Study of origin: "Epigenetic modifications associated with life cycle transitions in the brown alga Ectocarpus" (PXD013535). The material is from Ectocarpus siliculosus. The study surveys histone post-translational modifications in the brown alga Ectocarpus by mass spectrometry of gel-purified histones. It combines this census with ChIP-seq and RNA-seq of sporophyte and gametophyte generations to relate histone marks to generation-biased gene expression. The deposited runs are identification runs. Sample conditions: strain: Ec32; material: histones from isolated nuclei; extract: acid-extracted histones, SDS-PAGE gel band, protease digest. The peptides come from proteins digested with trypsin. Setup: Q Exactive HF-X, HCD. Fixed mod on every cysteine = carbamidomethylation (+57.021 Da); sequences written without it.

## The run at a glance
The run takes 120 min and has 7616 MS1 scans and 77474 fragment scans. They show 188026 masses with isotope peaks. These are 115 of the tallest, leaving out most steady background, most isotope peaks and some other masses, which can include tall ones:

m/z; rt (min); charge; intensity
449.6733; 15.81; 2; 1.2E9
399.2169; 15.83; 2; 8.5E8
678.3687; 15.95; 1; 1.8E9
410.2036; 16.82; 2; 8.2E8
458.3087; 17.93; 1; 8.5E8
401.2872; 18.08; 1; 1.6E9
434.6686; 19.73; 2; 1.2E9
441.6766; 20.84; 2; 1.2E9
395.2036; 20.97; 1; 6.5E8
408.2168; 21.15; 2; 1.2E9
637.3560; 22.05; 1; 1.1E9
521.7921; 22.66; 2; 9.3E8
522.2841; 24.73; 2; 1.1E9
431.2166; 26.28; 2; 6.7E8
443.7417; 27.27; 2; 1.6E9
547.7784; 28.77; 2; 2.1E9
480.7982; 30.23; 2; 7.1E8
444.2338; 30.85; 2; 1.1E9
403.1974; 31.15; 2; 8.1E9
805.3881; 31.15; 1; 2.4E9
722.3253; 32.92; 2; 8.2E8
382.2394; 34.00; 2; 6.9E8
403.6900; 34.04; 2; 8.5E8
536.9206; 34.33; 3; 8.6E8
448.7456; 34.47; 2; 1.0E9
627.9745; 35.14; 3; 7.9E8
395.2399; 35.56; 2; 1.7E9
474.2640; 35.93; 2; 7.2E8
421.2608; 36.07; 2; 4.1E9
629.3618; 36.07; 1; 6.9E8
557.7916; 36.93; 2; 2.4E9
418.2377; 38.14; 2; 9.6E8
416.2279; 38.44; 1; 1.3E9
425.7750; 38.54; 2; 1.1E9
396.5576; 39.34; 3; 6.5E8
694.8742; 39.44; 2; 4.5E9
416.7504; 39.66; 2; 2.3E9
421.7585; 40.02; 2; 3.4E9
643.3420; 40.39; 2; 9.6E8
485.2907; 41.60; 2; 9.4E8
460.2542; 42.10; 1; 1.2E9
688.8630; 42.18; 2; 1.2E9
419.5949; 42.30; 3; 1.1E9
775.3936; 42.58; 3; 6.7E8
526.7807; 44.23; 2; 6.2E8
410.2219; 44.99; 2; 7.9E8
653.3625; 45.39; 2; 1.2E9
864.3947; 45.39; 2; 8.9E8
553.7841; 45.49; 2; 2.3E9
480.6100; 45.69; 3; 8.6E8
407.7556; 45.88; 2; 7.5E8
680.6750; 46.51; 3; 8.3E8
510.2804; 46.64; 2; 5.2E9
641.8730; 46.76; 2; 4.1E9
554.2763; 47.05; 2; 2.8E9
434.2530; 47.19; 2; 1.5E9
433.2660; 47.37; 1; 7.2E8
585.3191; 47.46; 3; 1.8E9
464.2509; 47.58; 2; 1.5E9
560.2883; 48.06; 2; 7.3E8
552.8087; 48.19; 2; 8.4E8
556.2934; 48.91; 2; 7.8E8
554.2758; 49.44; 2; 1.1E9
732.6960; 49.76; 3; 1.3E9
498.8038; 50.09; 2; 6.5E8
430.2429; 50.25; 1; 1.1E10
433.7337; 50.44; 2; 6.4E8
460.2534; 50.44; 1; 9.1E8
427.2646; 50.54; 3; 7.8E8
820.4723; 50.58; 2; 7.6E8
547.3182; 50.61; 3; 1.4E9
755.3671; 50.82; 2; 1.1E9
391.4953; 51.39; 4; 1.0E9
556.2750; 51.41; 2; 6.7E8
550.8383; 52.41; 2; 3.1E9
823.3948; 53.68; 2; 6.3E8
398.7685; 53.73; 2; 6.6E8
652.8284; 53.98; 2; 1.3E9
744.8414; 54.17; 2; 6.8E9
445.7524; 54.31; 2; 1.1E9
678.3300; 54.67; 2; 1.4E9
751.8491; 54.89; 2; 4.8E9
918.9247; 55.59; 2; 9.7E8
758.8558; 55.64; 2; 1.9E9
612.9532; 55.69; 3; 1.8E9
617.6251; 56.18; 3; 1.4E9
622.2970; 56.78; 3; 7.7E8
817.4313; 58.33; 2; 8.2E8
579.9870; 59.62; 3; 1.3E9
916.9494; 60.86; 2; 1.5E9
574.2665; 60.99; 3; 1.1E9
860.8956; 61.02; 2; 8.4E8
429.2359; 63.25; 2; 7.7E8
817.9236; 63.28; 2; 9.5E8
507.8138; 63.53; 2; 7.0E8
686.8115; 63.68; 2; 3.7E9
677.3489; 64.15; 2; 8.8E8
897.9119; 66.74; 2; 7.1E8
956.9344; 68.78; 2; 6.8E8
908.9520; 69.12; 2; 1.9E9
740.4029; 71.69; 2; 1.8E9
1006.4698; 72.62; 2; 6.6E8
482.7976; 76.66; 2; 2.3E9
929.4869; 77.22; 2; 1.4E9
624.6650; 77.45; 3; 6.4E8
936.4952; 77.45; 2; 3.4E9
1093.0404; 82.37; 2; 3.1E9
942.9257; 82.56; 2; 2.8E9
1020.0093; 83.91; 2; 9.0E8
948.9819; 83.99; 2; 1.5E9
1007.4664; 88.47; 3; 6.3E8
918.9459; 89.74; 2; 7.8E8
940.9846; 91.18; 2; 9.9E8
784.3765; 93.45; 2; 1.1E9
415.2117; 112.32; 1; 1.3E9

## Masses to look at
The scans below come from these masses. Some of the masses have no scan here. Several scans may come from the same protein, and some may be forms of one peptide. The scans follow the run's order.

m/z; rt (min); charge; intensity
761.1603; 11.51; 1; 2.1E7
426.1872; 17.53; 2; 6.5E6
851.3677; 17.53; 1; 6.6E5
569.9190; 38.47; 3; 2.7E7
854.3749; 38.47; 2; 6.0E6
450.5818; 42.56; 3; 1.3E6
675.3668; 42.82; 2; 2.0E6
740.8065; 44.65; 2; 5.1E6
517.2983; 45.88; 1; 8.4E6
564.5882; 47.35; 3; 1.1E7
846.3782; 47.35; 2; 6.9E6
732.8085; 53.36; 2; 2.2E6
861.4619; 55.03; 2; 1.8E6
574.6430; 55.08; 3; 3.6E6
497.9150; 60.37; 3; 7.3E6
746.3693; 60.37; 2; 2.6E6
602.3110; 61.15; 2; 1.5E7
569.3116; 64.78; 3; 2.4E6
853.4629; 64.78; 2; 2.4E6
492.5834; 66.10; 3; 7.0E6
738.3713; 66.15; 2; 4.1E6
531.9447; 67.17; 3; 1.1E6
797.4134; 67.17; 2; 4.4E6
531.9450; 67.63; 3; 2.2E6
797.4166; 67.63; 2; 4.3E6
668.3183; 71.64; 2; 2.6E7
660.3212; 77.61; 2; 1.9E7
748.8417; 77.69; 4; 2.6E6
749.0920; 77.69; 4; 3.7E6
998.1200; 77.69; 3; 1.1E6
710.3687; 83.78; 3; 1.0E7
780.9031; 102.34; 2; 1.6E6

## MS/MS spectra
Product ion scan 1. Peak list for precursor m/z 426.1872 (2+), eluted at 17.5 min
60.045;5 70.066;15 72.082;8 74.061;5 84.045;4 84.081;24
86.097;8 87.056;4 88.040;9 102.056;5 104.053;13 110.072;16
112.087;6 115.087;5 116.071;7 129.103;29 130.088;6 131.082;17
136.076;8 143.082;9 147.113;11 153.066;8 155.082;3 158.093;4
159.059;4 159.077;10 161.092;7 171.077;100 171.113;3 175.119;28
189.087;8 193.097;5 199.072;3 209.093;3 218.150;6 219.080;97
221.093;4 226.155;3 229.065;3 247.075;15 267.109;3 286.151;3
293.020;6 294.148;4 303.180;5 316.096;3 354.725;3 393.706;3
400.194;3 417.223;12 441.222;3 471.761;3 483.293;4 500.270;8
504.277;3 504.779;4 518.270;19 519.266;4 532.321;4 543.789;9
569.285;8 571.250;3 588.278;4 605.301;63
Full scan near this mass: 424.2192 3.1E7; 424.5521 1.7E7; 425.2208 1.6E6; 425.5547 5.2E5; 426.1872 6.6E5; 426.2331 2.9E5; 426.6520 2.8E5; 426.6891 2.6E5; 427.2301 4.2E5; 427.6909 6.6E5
Interpreted peaks: y1 +R = 175.12, y2 +Q = 303.18, y3 +N = 417.22, y4 +T = 518.27, y5 +S = 605.30, b2 +DM = 247.08, y1-NH3 = 158.09, y2-NH3 = 286.15, y3-NH3 = 400.19, y5-NH3 = 588.28, y5-H2O++ = 294.15, b2-H2O = 229.07, b3-H2O = 316.10, a1 = 88.04, a2 = 219.08, imm(S) = 60.05, imm(T) = 74.06, imm(Q-NH3) = 84.05, imm(N) = 87.06, imm(M) = 104.05, imm(R-NH3) = 112.09
Rank 1: DMSTNQR, strong, 95%

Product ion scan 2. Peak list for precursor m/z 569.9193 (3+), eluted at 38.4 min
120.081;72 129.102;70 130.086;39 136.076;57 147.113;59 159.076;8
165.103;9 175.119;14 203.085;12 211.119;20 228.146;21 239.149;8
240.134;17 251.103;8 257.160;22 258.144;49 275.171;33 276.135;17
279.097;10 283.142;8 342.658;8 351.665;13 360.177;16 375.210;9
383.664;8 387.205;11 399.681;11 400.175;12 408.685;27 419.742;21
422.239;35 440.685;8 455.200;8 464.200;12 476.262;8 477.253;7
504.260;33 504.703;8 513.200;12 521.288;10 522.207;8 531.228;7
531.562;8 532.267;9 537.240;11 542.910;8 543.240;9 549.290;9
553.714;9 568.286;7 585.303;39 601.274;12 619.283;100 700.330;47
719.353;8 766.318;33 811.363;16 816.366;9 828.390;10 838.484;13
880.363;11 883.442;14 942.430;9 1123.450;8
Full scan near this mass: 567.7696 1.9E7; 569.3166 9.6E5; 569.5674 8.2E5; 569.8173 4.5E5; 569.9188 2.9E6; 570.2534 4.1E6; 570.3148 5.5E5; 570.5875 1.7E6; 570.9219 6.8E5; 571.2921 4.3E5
Interpreted peaks: y1 +K = 147.11, y2 +Q = 275.17, y3 +F = 422.24, y4 +Y = 585.30, y5 +D = 700.33, y6 +Q = 828.39, y7 +N = 942.43, b2 +AR = 228.15, b3 +F = 375.21, b4 +E = 504.26, b5 +D = 619.28, b6 +M(+15.99) = 766.32, b6++ = 383.66, b7 +N = 880.36, b7++ = 440.69, b9 +QD = 1123.45, y1-H2O = 129.10, y1-NH3 = 130.09, y2-H2O = 257.16, y2-NH3 = 258.14, y6-NH3 = 811.36, b2-NH3 = 211.12, b5-H2O = 601.27, b7-CH4SO = 816.37, b9-NH3++ = 553.71, a4 = 476.26, int. DY-CO = 251.10, int. FQ = 276.14, int. DY = 279.10, imm(F) = 120.08, imm(Y) = 136.08
Rank 1: ARFEDM(+15.99)NQDYFQK, very strong, 99%

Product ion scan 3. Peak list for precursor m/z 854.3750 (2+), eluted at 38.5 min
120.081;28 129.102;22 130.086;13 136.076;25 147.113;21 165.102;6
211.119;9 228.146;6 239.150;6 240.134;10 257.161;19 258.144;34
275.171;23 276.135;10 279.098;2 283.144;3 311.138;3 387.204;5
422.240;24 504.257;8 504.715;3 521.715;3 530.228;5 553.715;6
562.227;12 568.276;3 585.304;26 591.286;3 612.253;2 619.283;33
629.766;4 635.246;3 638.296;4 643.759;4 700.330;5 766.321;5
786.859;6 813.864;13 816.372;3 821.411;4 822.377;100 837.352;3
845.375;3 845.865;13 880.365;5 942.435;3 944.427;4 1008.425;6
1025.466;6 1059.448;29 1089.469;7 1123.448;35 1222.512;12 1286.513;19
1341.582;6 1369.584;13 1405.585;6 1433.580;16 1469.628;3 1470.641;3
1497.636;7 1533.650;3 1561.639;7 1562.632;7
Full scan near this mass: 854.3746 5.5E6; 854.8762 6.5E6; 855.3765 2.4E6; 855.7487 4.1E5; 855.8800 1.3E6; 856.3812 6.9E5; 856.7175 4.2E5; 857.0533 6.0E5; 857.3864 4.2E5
The same neutral mass as scan 2, in a different charge state and at about the same time. The peaks in common include scan 2's b7, b9, y1, y2, y3, y4, y5 and y7.
Interpreted peaks: y1 +K = 147.11, y2 +Q = 275.17, y3 +F = 422.24, y4 +Y = 585.30, y5 +D = 700.33, y7 +NQ = 942.44, y8 +M(+15.99) = 1089.47, b2 +AR = 228.15, b4 +FE = 504.26, b5 +D = 619.28, b6 +M(+15.99) = 766.32, b7 +N = 880.37, b8 +Q = 1008.43, b8++ = 504.72, b9 +D = 1123.45, b9++ = 562.23, b10 +Y = 1286.51, b10++ = 643.76, b11 +F = 1433.58, b12 +Q = 1561.64, y1-H2O = 129.10, y1-NH3 = 130.09, y2-H2O = 257.16, y2-NH3 = 258.14, y4-NH3 = 568.28, y8-CH4SO = 1025.47, b2-NH3 = 211.12, b8-CH4SO = 944.43, b9-CH4SO = 1059.45, b9-NH3++ = 553.72, b10-CH4SO = 1222.51, b10-NH3++ = 635.25, b11-CH4SO = 1369.58, b12-CH4SO = 1497.64, a5 = 591.29, a11 = 1405.59, a12 = 1533.65, precursor-CH4SO++ = 822.38, precursor-H2O++ = 845.38, precursor-NH3++ = 845.87, int. FQ = 276.14, int. DY = 279.10, int. YF-CO = 283.14, int. YF = 311.14, imm(F) = 120.08, imm(Y) = 136.08, b12 iso1 = 1562.63
Rank 1: ARFEDM(+15.99)NQDYFQK, very strong, 99%

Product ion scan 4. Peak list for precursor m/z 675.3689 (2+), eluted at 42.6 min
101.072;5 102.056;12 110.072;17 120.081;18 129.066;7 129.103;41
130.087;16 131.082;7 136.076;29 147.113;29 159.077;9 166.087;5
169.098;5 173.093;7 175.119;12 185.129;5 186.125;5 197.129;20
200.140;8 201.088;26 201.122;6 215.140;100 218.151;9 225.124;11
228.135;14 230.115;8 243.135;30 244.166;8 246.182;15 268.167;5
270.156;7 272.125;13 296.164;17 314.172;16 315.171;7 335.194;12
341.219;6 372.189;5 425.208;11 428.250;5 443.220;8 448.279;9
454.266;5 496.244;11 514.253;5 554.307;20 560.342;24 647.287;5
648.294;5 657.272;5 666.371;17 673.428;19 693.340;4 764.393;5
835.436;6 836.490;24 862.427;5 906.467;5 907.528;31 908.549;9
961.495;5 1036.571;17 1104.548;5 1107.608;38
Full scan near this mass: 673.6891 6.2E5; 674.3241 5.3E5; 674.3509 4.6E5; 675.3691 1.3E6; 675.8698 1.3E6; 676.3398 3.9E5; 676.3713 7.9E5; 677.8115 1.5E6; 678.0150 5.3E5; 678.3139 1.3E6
Interpreted peaks: y1 +K = 147.11, y2 +V = 246.18, y5 +GKE = 560.34, y6 +L = 673.43, y7 +Y = 836.49, y8 +A = 907.53, y8++ = 454.27, y9 +E = 1036.57, y10 +A = 1107.61, y10++ = 554.31, b2 +EI = 243.14, b3 +A = 314.17, b4 +E = 443.22, b5 +A = 514.25, y1-H2O = 129.10, y1-NH3 = 130.09, b2-H2O = 225.12, b3-H2O = 296.16, b4-H2O = 425.21, b5-H2O = 496.24, a1 = 102.06, a2 = 215.14, precursor-H2O++ = 666.37, int. AE-CO = 173.09, int. IA = 185.13, int. GK = 186.13, int. AE = 201.09, int. AEA = 272.13, int. LGKE = 428.25, imm(Y) = 136.08
Rank 1: EIAEAYLGKEVK, very strong, 99%

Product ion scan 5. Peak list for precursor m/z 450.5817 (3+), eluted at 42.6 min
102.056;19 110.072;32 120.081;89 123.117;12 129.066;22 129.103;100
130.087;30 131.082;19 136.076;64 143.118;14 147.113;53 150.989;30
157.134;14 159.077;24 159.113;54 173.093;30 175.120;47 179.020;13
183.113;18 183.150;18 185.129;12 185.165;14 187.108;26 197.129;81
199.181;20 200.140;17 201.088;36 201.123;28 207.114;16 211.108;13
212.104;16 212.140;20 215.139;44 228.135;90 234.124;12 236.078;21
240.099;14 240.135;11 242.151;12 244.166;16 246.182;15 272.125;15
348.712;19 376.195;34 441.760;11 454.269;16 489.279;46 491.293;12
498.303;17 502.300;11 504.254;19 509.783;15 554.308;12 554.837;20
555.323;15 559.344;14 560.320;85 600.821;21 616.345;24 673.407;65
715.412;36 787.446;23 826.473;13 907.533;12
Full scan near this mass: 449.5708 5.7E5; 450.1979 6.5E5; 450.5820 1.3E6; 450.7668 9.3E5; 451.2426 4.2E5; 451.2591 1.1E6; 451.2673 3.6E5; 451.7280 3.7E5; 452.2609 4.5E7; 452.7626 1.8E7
The same neutral mass as scan 4, at another charge and at about the same time. The peaks in common include that scan's y1, y2, y8, y8++ and y10++.
Interpreted peaks: y1 +K = 147.11, y2 +V = 246.18, y8 = 907.53, y8++ = 454.27, y10++ +AE = 554.31, y1-H2O = 129.10, y1-NH3 = 130.09, y9-H2O++ = 509.78, a1 = 102.06, a2 = 215.14, imm(Y) = 136.08
Rank 1: EIAEAYLGKEVK, strong, 90%
Probably mixed in: INIAISGGR (2+, m/z 450.77): y1 = 175.12, b2 = 228.14, y4 = 376.20, y5 = 489.28, y6 = 560.32, y8 = 787.45

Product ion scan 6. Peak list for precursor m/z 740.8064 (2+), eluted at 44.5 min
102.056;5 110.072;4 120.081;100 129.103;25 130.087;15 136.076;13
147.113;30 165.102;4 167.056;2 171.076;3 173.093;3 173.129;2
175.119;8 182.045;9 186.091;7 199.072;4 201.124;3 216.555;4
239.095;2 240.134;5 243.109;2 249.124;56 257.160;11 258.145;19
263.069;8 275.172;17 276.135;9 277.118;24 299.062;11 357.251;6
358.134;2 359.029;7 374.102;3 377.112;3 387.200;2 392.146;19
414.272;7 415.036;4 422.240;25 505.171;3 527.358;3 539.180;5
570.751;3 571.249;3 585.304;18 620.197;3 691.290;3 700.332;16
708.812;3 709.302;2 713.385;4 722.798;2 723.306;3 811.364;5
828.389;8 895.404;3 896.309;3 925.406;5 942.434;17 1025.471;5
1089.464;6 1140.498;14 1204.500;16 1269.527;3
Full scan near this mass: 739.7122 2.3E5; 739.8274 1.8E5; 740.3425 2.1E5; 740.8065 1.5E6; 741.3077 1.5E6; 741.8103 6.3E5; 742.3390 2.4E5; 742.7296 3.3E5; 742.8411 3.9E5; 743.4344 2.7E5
Compared with scan 3, this peptide measures about 227.14 Da lighter. Recurring here: scan 3's y1, y2, y3, y4, y5, y7 and y8. Moved by the same mass: that scan's b4 to 277.12 (b2 here), b5 to 392.15 (b3 here), b6 to 539.18 (b4 here), b9 to 896.31 (b7 here).
Interpreted peaks: y1 +K = 147.11, y2 +Q = 275.17, y3 +F = 422.24, y4 +Y = 585.30, y5 +D = 700.33, y6 +Q = 828.39, y7 +N = 942.43, y8 +M(+15.99) = 1089.46, y9 +D = 1204.50, b2 +FE = 277.12, b3 +D = 392.15, b4 +M(+15.99) = 539.18, b7 +NQD = 896.31, y1-H2O = 129.10, y1-NH3 = 130.09, y2-H2O = 257.16, y2-NH3 = 258.15, y6-NH3 = 811.36, y7-NH3 = 925.41, y8-CH4SO = 1025.47, y9-CH4SO = 1140.50, a2 = 249.12, precursor-CH4SO++ = 708.81, int. NQ = 243.11, int. DM(+15.99) = 263.07, int. FQ = 276.14, int. NQD = 358.13, int. DM(+15.99)N = 377.11, int. DM(+15.99)NQ = 505.17, imm(E) = 102.06, imm(F) = 120.08, imm(Y) = 136.08
Rank 1: FEDM(+15.99)NQDYFQK, very strong, 99%

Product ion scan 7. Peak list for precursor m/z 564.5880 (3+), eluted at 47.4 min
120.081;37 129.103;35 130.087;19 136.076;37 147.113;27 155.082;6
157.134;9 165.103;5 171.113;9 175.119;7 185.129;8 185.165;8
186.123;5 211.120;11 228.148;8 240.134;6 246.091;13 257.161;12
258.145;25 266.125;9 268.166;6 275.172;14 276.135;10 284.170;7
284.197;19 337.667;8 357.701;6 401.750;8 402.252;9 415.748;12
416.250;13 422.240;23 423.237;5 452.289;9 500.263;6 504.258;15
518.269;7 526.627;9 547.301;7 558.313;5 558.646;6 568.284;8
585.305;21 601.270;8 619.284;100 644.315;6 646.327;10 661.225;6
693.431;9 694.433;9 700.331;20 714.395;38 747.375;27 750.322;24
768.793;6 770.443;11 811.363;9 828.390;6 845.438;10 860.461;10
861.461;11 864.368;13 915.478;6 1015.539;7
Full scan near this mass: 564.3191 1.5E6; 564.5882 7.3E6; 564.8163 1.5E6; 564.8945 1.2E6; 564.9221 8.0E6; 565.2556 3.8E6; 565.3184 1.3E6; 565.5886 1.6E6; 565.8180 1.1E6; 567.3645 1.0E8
Against scan 3, the neutral mass is about 15.99 Da lighter. Recurring here: scan 3's b2, b4, b5, y1, y2, y3, y4 and y5. Moved by the same mass: that scan's b6 to 750.32, b7 to 864.37.
Interpreted peaks: y1 +K = 147.11, y2 +Q = 275.17, y3 +F = 422.24, y4 +Y = 585.31, y5 +D = 700.33, y6 +Q = 828.39, b2 +AR = 228.15, b4 +FE = 504.26, b5 +D = 619.28, b6 +M = 750.32, b7 +N = 864.37, y1-H2O = 129.10, y1-NH3 = 130.09, y2-H2O = 257.16, y2-NH3 = 258.15, y6-NH3 = 811.36, b2-NH3 = 211.12, b5-H2O = 601.27, int. MN = 246.09, int. FQ = 276.14, imm(F) = 120.08, imm(Y) = 136.08
Rank 1: ARFEDMNQDYFQK, very strong, 99%

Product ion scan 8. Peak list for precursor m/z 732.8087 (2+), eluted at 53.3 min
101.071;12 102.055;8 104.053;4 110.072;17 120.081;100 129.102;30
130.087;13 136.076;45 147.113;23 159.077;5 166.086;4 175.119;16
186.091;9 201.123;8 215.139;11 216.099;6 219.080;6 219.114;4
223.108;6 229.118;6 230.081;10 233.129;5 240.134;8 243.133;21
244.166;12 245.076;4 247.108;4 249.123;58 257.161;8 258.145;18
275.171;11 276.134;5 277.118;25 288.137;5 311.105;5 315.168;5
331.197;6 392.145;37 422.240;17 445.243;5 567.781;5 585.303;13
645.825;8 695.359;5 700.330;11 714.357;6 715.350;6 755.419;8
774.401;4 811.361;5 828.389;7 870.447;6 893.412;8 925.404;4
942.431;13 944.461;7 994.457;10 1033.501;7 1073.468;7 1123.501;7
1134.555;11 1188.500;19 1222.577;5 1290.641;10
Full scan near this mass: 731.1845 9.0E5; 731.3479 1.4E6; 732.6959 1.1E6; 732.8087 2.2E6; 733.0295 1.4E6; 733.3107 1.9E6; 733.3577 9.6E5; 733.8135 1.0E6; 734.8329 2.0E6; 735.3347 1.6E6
Relative to scan 6, this peptide measures about 16.00 Da lighter. Recurring here: that scan's b3, y1, y2, y3, y4, y5, y6 and y7. Shifted by that mass: scan 6's y8 to 1073.47, y9 to 1188.50.
Interpreted peaks: y1 +K = 147.11, y2 +Q = 275.17, y3 +F = 422.24, y4 +Y = 585.30, y5 +D = 700.33, y6 +Q = 828.39, y7 +N = 942.43, y8 +M = 1073.47, y9 +D = 1188.50, b2 +FE = 277.12, b3 +D = 392.15, y1-H2O = 129.10, y1-NH3 = 130.09, y2-H2O = 257.16, y2-NH3 = 258.15, y6-NH3 = 811.36, y7-NH3 = 925.40, a2 = 249.12, int. ED = 245.08, int. FQ = 276.13, imm(Q) = 101.07, imm(E) = 102.06, imm(M) = 104.05, imm(F) = 120.08, imm(Y) = 136.08
Rank 1: FEDMNQDYFQK, very strong, 99%
Probably mixed in: YSQGNVSAVGVTYDGHTALTR (3+, m/z 732.69): y1 = 175.12, y7 = 755.42, y8 = 870.45, y9 = 1033.50, y10 = 1134.56, y12 = 1290.64

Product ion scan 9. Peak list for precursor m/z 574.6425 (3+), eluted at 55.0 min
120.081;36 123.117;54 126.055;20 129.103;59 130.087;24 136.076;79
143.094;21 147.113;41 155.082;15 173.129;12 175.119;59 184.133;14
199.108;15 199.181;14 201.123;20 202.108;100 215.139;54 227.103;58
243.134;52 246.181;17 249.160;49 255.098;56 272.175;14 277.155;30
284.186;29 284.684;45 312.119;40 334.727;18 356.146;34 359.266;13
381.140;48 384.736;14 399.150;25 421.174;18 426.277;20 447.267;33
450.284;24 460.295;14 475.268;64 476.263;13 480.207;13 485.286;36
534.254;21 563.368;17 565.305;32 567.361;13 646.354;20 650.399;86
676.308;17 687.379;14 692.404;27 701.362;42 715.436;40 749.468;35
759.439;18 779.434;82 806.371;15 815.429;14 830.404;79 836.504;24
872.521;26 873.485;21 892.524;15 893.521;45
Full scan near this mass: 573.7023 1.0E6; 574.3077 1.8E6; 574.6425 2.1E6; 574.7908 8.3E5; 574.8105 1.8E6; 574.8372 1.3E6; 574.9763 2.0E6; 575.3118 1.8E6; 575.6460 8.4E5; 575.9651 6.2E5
Interpreted peaks: y1 +K = 147.11, y2 +V = 246.18, y3 +L = 359.27, y6 +SM(+15.99)V = 692.40, y7 +S = 779.43, y8 +I = 892.52, b4 = 475.27, b6 +PE = 701.36, b7 +E = 830.40, y1-H2O = 129.10, y1-NH3 = 130.09, y7-CH4SO = 715.44, b2-H2O++ = 120.08, int. PEE = 356.15, int. SSM(+15.99)V = 421.17
Rank 1: KQFAPEEISSM(+15.99)VLVK, very strong, 99%

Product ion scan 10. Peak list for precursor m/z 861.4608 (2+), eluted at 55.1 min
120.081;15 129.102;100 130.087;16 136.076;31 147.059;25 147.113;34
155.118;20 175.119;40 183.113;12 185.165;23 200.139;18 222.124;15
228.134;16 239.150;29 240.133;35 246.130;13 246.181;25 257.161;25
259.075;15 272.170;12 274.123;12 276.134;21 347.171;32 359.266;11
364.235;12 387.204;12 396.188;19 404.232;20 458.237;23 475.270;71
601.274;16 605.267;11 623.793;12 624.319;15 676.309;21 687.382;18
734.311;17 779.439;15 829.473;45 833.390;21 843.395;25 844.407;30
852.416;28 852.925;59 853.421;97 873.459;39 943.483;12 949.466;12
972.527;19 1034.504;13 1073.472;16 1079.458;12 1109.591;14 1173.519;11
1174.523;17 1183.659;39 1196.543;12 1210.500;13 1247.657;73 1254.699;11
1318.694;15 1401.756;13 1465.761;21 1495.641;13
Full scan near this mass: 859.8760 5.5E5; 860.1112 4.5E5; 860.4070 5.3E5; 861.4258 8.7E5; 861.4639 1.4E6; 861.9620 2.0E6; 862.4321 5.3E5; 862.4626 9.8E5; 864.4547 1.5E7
The same neutral mass as scan 9, at another charge and at about the same time. The peaks in common include scan 9's b4, y1, y2, y3 and y7.
Interpreted peaks: y1 +K = 147.11, y2 +V = 246.18, y3 +L = 359.27, y7 = 779.44, y11 = 1247.66, y12 +A = 1318.69, y13 +F = 1465.76, b2 +KQ = 257.16, b3 +F = 404.23, b4 +A = 475.27, b8 = 943.48, y1-H2O = 129.10, y1-NH3 = 130.09, y11-CH4SO = 1183.66, y12-CH4SO = 1254.70, y13-CH4SO = 1401.76, b2-H2O = 239.15, b2-NH3 = 240.13, b3-NH3 = 387.20, b4-NH3 = 458.24, b11-H2O++ = 623.79, int. QFA = 347.17, imm(F) = 120.08
Rank 1: KQFAPEEISSM(+15.99)VLVK, very strong, 99%

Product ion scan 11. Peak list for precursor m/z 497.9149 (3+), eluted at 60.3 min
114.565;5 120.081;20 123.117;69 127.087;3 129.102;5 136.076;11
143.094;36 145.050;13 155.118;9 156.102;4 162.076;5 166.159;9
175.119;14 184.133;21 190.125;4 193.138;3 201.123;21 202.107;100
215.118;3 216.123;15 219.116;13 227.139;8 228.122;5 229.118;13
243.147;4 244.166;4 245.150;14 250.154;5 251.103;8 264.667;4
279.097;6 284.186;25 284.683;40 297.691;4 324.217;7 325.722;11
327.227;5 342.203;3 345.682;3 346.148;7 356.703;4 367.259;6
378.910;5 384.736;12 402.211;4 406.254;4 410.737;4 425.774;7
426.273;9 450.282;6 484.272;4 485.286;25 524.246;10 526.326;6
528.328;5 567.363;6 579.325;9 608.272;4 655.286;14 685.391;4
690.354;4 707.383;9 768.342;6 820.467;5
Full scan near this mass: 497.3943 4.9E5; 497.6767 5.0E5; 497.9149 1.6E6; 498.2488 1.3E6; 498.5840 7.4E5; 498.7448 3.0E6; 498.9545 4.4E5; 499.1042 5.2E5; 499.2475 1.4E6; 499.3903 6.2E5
Interpreted peaks: y1 +R = 175.12, y3 +FK = 450.28, y4 +E = 579.33, y5 +Q = 707.38, y6 +L = 820.47, y6++ = 410.74, y7++ +F = 484.27, y5-NH3 = 690.35, y5-NH3++ = 345.68, b5-CH4SO = 608.27, a2 = 219.12, imm(F) = 120.08, imm(Y) = 136.08
Rank 1: M(+15.99)VDYFLQEFKR, strong, 90%

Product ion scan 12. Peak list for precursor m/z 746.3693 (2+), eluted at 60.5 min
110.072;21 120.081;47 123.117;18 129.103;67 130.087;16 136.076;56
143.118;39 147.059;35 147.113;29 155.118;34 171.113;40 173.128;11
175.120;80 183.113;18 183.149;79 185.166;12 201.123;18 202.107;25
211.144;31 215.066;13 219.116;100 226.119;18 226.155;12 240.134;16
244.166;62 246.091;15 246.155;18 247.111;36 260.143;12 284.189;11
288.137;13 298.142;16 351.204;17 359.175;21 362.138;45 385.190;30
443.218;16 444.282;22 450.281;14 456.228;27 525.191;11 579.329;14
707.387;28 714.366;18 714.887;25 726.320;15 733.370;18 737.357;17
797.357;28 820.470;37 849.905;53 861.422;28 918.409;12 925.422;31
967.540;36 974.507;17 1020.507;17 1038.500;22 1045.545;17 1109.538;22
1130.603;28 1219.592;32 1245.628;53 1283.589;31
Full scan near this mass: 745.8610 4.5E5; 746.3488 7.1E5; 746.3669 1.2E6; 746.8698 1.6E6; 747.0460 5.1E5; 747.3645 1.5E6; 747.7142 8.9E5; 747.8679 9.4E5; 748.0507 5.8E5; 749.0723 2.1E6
The same neutral mass as scan 11, at another charge and at about the same time. Recurring here: scan 11's y1, y3, y4, y5 and y6.
Interpreted peaks: y1 +R = 175.12, y3 +FK = 450.28, y4 +E = 579.33, y5 +Q = 707.39, y6 +L = 820.47, y7 +F = 967.54, y8 +Y = 1130.60, y9 +D = 1245.63, b2 +M(+15.99)V = 247.11, b3 +D = 362.14, b2-CH4SO = 183.11, b3-CH4SO = 298.14, a2 = 219.12, precursor-H2O++ = 737.36, imm(F) = 120.08, imm(Y) = 136.08
Rank 1: M(+15.99)VDYFLQEFKR, very strong, 99%

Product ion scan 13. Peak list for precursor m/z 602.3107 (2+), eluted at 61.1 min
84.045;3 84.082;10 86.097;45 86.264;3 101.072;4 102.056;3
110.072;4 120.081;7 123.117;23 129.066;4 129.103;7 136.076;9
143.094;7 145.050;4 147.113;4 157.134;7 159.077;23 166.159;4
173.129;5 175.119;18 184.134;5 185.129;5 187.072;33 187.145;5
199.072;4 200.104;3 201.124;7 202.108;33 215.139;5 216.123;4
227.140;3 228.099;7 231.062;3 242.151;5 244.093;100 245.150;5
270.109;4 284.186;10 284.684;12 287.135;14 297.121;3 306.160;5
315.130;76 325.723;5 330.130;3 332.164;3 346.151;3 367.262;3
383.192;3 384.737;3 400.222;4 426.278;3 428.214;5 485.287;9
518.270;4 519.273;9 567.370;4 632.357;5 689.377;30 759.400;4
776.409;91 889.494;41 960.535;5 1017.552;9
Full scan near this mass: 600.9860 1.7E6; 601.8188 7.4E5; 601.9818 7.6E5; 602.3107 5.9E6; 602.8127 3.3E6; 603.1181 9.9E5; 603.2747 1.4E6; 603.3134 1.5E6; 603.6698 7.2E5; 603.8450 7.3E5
Interpreted peaks: y1 +R = 175.12, y2 +M = 306.16, y4 +NV = 519.27, y5 +L = 632.36, y6 +G = 689.38, y7 +S = 776.41, y8 +I = 889.49, y9 +A = 960.54, y10 +G = 1017.55, b2 +DA = 187.07, b3 +G = 244.09, b4 +A = 315.13, b5 +I = 428.21, b4-H2O = 297.12, a2 = 159.08, a4 = 287.14, a5 = 400.22, int. AG-CO = 101.07, int. AG = 129.07, int. AI-CO = 157.13, int. IS-CO = 173.13, int. AI = 185.13, int. AGA = 200.10, int. IS = 201.12, int. GAI = 242.15, imm(L/I) = 86.10
Rank 1: DAGAISGLNVMR, very strong, 99%

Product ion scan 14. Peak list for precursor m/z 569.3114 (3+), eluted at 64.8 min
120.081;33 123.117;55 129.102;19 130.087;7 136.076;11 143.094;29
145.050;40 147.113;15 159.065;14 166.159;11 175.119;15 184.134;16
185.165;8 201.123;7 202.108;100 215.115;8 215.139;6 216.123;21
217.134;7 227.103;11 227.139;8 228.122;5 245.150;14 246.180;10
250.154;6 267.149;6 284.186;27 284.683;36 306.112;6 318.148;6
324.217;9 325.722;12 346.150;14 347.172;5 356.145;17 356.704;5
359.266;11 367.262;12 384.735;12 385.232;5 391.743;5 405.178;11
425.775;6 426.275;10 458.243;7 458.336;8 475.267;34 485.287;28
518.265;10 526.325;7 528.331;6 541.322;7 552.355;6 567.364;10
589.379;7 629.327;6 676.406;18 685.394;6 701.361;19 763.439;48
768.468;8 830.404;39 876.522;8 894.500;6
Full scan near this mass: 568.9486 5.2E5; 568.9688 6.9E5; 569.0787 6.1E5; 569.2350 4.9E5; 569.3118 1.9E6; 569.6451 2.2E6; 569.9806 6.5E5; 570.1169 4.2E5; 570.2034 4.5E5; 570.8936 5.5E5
Against scan 9, the neutral mass is about 15.99 Da lighter. Recurring here: scan 9's b4, b6, b7, y1, y2 and y3. Moved by the same mass: that scan's y6 to 676.41, y7 to 763.44, y8 to 876.52.
Interpreted peaks: y1 +K = 147.11, y2 +V = 246.18, y3 +L = 359.27, y4 +V = 458.34, y5 +M = 589.38, y6 +S = 676.41, y7 +S = 763.44, y8 +I = 876.52, b4 = 475.27, b6 +PE = 701.36, b7 +E = 830.40, y1-H2O = 129.10, y1-NH3 = 130.09, b2-H2O++ = 120.08, b4-NH3 = 458.24, int. SSM = 306.11, int. SMV = 318.15, int. QFA = 347.17, int. PEE = 356.15, int. SSMV = 405.18
Rank 1: KQFAPEEISSMVLVK, very strong, 99%

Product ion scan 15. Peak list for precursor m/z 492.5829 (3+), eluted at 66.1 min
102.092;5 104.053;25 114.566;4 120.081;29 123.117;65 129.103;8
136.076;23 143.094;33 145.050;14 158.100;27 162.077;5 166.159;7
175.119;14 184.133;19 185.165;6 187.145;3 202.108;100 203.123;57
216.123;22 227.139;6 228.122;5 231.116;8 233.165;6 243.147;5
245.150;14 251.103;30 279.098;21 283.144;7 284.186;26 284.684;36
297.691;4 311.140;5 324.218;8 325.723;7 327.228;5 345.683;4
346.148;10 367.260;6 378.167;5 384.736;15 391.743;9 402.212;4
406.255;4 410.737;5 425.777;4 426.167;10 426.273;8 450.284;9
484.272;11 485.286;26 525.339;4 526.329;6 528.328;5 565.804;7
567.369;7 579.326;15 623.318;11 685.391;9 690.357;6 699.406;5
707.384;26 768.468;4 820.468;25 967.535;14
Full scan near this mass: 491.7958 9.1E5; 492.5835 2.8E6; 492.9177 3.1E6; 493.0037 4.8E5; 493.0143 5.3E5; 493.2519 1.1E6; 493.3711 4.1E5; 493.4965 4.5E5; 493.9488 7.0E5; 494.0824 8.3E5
Relative to scan 11, this peptide measures about 16.00 Da lighter. The peaks in common include scan 11's y1, y3, y4, y5, y6, y6++ and y7++.
Interpreted peaks: y1 +R = 175.12, y3 +FK = 450.28, y4 +E = 579.33, y5 +Q = 707.38, y6 +L = 820.47, y6++ = 410.74, y7 +F = 967.54, y7++ = 484.27, y8++ +Y = 565.80, y9++ +D = 623.32, b2 +MV = 231.12, y5-NH3 = 690.36, y5-NH3++ = 345.68, a2 = 203.12, int. VDY = 378.17, int. DYF = 426.17, imm(M) = 104.05, imm(F) = 120.08, imm(Y) = 136.08
Rank 1: MVDYFLQEFKR, very strong, 99%

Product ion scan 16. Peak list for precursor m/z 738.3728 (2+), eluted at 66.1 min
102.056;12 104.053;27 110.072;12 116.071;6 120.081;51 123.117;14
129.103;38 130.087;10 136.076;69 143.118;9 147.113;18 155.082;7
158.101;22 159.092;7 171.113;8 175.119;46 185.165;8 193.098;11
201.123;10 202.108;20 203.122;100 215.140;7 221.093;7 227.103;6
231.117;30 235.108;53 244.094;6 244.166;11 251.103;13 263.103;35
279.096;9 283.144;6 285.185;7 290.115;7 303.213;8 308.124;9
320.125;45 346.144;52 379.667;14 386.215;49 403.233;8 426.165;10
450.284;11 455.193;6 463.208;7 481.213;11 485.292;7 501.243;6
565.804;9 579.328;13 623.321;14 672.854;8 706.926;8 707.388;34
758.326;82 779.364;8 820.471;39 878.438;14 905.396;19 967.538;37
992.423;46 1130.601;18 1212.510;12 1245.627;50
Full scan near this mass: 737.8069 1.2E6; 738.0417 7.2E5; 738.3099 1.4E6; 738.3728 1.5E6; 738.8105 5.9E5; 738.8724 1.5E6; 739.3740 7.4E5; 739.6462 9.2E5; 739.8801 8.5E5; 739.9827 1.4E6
The same neutral mass as scan 15, in a different charge state and at about the same time. The peaks in common include scan 15's y1, y3, y4, y5, y6, y7, y8++ and y9++.
Interpreted peaks: y1 +R = 175.12, y2 +K = 303.21, y3 +F = 450.28, y4 +E = 579.33, y5 +Q = 707.39, y6 +L = 820.47, y7 +F = 967.54, y8 +Y = 1130.60, y8++ = 565.80, y9 +D = 1245.63, y9++ = 623.32, y10++ +V = 672.85, b2 +MV = 231.12, b3 +D = 346.14, a2 = 203.12, int. DY-CO = 251.10, int. DY = 279.10, int. DYF = 426.17, imm(E) = 102.06, imm(M) = 104.05, imm(F) = 120.08, imm(Y) = 136.08
Rank 1: MVDYFLQEFKR, very strong, 99%
Probably mixed in: DFGYSFPCDGPGR (2+, m/z 737.81): b2 = 263.10, b3 = 320.13, y4 = 386.22, y5 = 501.24, y7 = 758.33, y8 = 905.40, y9 = 992.42, y11 = 1212.51

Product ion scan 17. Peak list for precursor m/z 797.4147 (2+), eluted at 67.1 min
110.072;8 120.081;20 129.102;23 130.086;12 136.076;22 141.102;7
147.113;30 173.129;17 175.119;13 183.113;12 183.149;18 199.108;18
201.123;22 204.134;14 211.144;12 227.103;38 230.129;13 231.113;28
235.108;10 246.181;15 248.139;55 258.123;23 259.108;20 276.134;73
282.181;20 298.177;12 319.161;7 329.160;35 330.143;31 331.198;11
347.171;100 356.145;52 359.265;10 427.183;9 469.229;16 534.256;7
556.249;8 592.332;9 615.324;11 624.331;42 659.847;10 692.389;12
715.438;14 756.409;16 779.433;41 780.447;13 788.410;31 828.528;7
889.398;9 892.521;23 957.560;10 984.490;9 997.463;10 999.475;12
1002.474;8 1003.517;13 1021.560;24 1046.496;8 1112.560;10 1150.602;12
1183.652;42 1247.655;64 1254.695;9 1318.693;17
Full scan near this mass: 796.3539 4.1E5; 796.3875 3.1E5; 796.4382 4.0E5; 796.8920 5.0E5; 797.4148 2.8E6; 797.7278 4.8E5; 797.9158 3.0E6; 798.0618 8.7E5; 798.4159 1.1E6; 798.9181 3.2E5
Against scan 9, the neutral mass is about 128.09 Da lighter. Shared peaks include that scan's y1, y2, y3, y7 and y8. Moved by the same mass: scan 9's b4 to 347.17 (b3 here).
Interpreted peaks: y1 +K = 147.11, y2 +V = 246.18, y3 +L = 359.27, y7 = 779.43, y8 +I = 892.52, y9 +E = 1021.56, y10 +E = 1150.60, y11 +P = 1247.66, y11++ = 624.33, y12 +A = 1318.69, y12++ = 659.85, b2 +QF = 276.13, b3 +A = 347.17, y1-H2O = 129.10, y1-NH3 = 130.09, y7-CH4SO = 715.44, y9-CH4SO = 957.56, y11-CH4SO = 1183.65, y11-CH4SO++ = 592.33, y11-H2O++ = 615.32, y12-CH4SO = 1254.70, b2-H2O = 258.12, b2-NH3 = 259.11, b3-H2O = 329.16, b3-NH3 = 330.14, a2 = 248.14, precursor-H2O++ = 788.41, int. IS-CO = 173.13, int. IS-H2O = 183.11, int. PE-CO = 199.11, int. IS = 201.12, int. PE = 227.10, int. PEE = 356.15, int. APEE = 427.18, int. PEEI = 469.23, imm(F) = 120.08
Rank 1: QFAPEEISSM(+15.99)VLVK, very strong, 99%

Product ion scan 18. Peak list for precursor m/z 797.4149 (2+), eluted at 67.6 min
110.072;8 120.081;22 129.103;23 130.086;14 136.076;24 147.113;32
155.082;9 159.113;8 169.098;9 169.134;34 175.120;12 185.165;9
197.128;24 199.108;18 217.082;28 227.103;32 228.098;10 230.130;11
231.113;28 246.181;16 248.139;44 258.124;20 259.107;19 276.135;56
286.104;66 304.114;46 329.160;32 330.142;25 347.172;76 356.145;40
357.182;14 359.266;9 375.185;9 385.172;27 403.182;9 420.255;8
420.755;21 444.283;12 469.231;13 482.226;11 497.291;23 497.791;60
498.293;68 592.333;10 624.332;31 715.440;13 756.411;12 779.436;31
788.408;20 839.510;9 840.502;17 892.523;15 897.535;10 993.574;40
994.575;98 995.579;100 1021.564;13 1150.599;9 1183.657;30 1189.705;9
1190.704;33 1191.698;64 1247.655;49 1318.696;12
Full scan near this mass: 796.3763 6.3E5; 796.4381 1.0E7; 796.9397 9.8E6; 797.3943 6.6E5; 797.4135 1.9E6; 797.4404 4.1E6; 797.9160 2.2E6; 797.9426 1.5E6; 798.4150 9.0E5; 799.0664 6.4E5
Same precursor as scan 17 and at about the same time. The peaks in common include that scan's y3, y7, y8, y9, y10, y11, y11++ and y12.
Interpreted peaks: y1 +K = 147.11, y2 +V = 246.18, y3 +L = 359.27, y7 = 779.44, y8 +I = 892.52, y9 +E = 1021.56, y10 +E = 1150.60, y11 +P = 1247.66, y11++ = 624.33, y12 +A = 1318.70, b2 +QF = 276.14, b3 +A = 347.17, y1-H2O = 129.10, y1-NH3 = 130.09, y7-CH4SO = 715.44, y11-CH4SO = 1183.66, y11-CH4SO++ = 592.33, b2-H2O = 258.12, b2-NH3 = 259.11, b3-H2O = 329.16, b3-NH3 = 330.14, a2 = 248.14, precursor-H2O++ = 788.41, int. PEE = 356.15, int. PEEI = 469.23, imm(F) = 120.08
Rank 1: QFAPEEISSM(+15.99)VLVK, very strong, 99%

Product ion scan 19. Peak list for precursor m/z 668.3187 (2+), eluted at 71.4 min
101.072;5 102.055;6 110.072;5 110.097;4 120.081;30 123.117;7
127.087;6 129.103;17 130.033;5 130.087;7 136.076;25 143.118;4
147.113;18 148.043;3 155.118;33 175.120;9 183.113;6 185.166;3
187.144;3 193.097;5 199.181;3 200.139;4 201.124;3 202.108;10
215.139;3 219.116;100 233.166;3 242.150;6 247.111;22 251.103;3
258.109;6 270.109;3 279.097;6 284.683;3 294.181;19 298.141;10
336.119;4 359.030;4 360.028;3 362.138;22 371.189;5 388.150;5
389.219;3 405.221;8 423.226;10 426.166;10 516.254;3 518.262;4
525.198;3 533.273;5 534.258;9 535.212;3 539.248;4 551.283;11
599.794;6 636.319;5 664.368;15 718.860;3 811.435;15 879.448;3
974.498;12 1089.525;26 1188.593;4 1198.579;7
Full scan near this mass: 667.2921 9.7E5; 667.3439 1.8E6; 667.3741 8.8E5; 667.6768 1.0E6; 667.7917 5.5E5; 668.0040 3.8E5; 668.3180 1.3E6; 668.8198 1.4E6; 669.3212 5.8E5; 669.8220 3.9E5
Relative to scan 11, this peptide measures about 156.10 Da lighter. Moved by the same mass: scan 11's y3 to 294.18 (y2 here), y4 to 423.23 (y3 here), y5 to 551.28 (y4 here), y6 to 664.37 (y5 here).
Interpreted peaks: y1 +K = 147.11, y2 +F = 294.18, y3 +E = 423.23, y4 +Q = 551.28, y5 +L = 664.37, y6 +F = 811.44, y7 +Y = 974.50, y8 +D = 1089.53, y9 +V = 1188.59, b2 +M(+15.99)V = 247.11, b3 +D = 362.14, b4 +Y = 525.20, y1-H2O = 129.10, y1-NH3 = 130.09, y4-H2O = 533.27, y4-NH3 = 534.26, b2-CH4SO = 183.11, b3-CH4SO = 298.14, a2 = 219.12, precursor-CH4SO++ = 636.32, int. LQ = 242.15, int. DY-CO = 251.10, int. QE = 258.11, int. DY = 279.10, int. FLQ = 389.22, int. DYF = 426.17, int. FLQE = 518.26, int. DYFL = 539.25, imm(Q) = 101.07, imm(E) = 102.06, imm(F) = 120.08, imm(Y) = 136.08
Rank 1: M(+15.99)VDYFLQEFK, very strong, 99%

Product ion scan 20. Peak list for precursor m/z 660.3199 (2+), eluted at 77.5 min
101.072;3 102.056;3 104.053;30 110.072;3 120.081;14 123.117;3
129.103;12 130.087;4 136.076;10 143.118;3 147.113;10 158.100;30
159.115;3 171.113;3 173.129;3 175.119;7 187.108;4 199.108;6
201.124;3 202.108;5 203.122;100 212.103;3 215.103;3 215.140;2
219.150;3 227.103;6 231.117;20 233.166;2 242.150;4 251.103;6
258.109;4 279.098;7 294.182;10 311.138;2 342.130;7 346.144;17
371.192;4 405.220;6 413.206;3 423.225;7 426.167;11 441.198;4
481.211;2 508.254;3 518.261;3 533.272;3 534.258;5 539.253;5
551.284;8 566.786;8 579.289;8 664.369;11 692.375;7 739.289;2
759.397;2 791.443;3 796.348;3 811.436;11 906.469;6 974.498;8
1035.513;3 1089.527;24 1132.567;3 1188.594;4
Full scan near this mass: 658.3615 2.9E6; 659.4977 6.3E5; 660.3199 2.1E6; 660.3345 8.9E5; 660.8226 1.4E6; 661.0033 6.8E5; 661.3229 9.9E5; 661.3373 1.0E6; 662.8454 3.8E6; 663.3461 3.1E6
Against scan 19, this peptide measures about 16.00 Da lighter. Recurring here: that scan's y2, y3, y4, y5, y6, y7, y8 and y9. Moved by the same mass: scan 19's b2 to 231.12, b3 to 346.14.
Interpreted peaks: y1 +K = 147.11, y2 +F = 294.18, y3 +E = 423.23, y4 +Q = 551.28, y5 +L = 664.37, y6 +F = 811.44, y7 +Y = 974.50, y8 +D = 1089.53, y9 +V = 1188.59, b2 +MV = 231.12, b3 +D = 346.14, y1-H2O = 129.10, y1-NH3 = 130.09, y4-H2O = 533.27, y4-NH3 = 534.26, a2 = 203.12, int. VD = 215.10, int. LQ = 242.15, int. DY-CO = 251.10, int. QE = 258.11, int. DY = 279.10, int. YF = 311.14, int. LQE = 371.19, int. DYF = 426.17, int. FLQE = 518.26, int. DYFL = 539.25, imm(Q) = 101.07, imm(E) = 102.06, imm(M) = 104.05, imm(F) = 120.08, imm(Y) = 136.08
Rank 1: MVDYFLQEFK, very strong, 99%
Probably mixed in: VSPEDVLAFADR (2+, m/z 659.83): y1 = 175.12, b2 = 187.11, b4 = 413.21, y4 = 508.25, y5 = 579.29, y6 = 692.38, y7 = 791.44, y8 = 906.47, y9 = 1035.51, y10 = 1132.57

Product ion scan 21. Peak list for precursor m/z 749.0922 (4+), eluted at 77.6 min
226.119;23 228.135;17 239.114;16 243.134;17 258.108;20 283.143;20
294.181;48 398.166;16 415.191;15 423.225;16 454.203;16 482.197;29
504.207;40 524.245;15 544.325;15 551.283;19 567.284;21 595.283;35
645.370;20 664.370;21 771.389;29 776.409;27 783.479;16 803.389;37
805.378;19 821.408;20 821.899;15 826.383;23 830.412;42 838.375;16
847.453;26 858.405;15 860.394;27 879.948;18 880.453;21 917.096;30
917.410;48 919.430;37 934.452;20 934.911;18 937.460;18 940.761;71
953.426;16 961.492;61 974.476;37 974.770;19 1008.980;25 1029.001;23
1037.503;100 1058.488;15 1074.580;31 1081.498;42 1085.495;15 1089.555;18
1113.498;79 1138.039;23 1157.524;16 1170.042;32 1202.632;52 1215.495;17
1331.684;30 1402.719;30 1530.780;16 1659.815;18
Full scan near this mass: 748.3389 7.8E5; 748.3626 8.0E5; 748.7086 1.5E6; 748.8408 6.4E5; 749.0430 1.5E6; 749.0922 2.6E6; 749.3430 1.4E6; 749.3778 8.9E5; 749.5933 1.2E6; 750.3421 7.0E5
Interpreted peaks: y2 +FK = 294.18, y3 +E = 423.23, y4 +Q = 551.28, y5 +L = 664.37, y12++ = 803.39, y14++ +FD = 934.45, y18++ = 1113.50, y19++ +L = 1170.04, y24+++ = 940.76, y12-CH4SO++ = 771.39, y18-CH4SO++ = 1081.50, y19-CH4SO++ = 1138.04, b3-H2O = 226.12, b4-H2O = 283.14, b5-H2O = 398.17, int. LGG = 228.14
Rank 1: ATAGDTHLGGEDFDNRM(+15.99)VDYFLQEFK at M+1, strong, 90%

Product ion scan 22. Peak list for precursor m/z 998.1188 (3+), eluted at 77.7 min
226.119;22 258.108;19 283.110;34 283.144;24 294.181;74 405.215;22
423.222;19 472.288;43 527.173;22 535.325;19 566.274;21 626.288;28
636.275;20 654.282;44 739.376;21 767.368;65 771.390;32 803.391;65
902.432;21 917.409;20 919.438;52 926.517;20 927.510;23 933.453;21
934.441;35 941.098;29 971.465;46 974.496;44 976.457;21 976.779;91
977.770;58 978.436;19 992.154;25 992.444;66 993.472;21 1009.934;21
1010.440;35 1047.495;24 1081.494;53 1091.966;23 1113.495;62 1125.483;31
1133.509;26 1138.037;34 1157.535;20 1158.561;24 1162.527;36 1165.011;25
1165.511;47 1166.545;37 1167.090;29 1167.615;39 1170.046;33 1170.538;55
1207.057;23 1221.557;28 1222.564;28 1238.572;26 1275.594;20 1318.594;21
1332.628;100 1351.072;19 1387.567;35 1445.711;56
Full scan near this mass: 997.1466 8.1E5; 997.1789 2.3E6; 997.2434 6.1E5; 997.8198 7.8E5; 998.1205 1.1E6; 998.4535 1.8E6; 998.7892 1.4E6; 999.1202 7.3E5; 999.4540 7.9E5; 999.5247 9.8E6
Relative to scan 19, this peptide measures about 1656.71 Da heavier. Shared peaks include that scan's y2, y3 and y7.
Interpreted peaks: y2 +FK = 294.18, y3 +E = 423.22, y7 = 974.50, y12++ = 803.39, y14++ +FD = 934.44, y18++ = 1113.50, y19++ +L = 1170.05, y20++ +H = 1238.57, b7 = 654.28, b8 +L = 767.37, b11 +GGE = 1010.44, b12 +D = 1125.48, b14 +FD = 1387.57, b19++ = 1009.93, b21++ +YF = 1165.01, b22++ +L = 1221.56, y3-H2O = 405.22, y10-NH3 = 1318.59, y12-CH4SO++ = 771.39, y18-CH4SO++ = 1081.49, y19-CH4SO++ = 1138.04, b3-H2O = 226.12, b4-H2O = 283.14, b7-H2O = 636.28, a7 = 626.29, a8 = 739.38, precursor-NH3+++ = 992.44, b21++ iso1 = 1165.51, y19++ iso1 = 1170.54
Rank 1: ATAGDTHLGGEDFDNRM(+15.99)VDYFLQEFK, strong, 90%

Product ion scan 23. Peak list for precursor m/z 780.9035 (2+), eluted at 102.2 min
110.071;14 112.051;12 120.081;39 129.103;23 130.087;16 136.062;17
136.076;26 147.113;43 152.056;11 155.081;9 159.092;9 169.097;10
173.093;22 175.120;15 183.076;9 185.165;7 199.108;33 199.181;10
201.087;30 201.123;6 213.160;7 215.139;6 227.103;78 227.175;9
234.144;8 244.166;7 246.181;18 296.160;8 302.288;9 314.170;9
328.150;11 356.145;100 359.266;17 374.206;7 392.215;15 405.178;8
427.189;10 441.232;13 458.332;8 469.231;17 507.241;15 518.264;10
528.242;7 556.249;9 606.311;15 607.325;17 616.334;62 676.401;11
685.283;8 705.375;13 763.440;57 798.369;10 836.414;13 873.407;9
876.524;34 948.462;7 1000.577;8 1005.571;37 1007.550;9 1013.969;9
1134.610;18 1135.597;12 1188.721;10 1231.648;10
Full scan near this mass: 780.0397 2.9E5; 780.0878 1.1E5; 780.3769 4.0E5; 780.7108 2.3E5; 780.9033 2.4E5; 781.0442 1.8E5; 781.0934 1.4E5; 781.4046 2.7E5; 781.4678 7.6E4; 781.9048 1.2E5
Relative to scan 17, this peptide measures about 33.02 Da lighter. Recurring here: that scan's y1, y2 and y3.
Interpreted peaks: y1 +K = 147.11, y2 +V = 246.18, y3 +L = 359.27, y4 +V = 458.33, y6 +SM = 676.40, y7 +S = 763.44, y8 +I = 876.52, y9 +E = 1005.57, y10 +E = 1134.61, y11 +P = 1231.65, y11++ = 616.33, b6 = 685.28, b7 +I = 798.37, y1-H2O = 129.10, y1-NH3 = 130.09, y11-H2O++ = 607.33, int. PEE = 356.15, int. SSMV = 405.18, int. PEEI = 469.23, imm(F) = 120.08
Rank 1: (-17.03)-QFAPEEISSMVLVK, very strong, 99%
Probably mixed in: EALMTTVHAM(+15.99)TATQMVVDGTSK (3+, m/z 780.04): b2 = 201.09, y2 = 234.14, b3 = 314.17, y4 = 392.22, y5 = 507.24, y6 = 606.31, y7 = 705.38, y8 = 836.41

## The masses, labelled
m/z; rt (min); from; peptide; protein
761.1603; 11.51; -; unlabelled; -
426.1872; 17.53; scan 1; DMSTNQR; HSP
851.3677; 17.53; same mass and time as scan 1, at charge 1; DMSTNQR; HSP
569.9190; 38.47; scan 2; ARFEDM(+15.99)NQDYFQK; HSP
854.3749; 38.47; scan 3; ARFEDM(+15.99)NQDYFQK; HSP
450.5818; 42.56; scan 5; EIAEAYLGKEVK; HSP
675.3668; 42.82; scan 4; EIAEAYLGKEVK; HSP
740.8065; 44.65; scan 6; FEDM(+15.99)NQDYFQK; HSP
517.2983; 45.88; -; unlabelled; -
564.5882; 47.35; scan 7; ARFEDMNQDYFQK; HSP
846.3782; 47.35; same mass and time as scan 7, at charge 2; ARFEDMNQDYFQK; HSP
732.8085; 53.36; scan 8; FEDMNQDYFQK; HSP
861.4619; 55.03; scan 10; KQFAPEEISSM(+15.99)VLVK; HSP
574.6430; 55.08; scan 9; KQFAPEEISSM(+15.99)VLVK; HSP
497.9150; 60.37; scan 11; M(+15.99)VDYFLQEFKR; HSP
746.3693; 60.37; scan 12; M(+15.99)VDYFLQEFKR; HSP
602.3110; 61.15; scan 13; DAGAISGLNVMR; HSP
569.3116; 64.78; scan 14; KQFAPEEISSMVLVK; HSP
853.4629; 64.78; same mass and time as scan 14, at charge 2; KQFAPEEISSMVLVK; HSP
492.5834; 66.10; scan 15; MVDYFLQEFKR; HSP
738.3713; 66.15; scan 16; MVDYFLQEFKR; HSP
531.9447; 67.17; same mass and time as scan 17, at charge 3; QFAPEEISSM(+15.99)VLVK; HSP
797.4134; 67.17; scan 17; QFAPEEISSM(+15.99)VLVK; HSP
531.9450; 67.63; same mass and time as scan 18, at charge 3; QFAPEEISSM(+15.99)VLVK; HSP
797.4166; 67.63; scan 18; QFAPEEISSM(+15.99)VLVK; HSP
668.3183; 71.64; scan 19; M(+15.99)VDYFLQEFK; HSP
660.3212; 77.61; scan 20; MVDYFLQEFK; HSP
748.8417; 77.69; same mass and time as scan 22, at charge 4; ATAGDTHLGGEDFDNRM(+15.99)VDYFLQEFK; HSP
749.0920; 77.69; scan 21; ATAGDTHLGGEDFDNRM(+15.99)VDYFLQEFK at M+1; HSP
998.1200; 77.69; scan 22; ATAGDTHLGGEDFDNRM(+15.99)VDYFLQEFK; HSP
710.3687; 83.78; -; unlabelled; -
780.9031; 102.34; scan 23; (-17.03)-QFAPEEISSMVLVK; HSP

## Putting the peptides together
- Scans 1, 2, 3, 4, 5, 6, 7, 8, 9, 10, 11, 12, 13, 14, 15, 16, 17, 18, 19, 20, 21, 22 and 23: 10 peptides of Molecular chaperones HSP70/HSC70, HSP70 superfamily (HSP, D7FK90). These scans cover residues 115-129, 132-143, 163-174, 223-249, 254-260 and 302-314 of its 658 residues.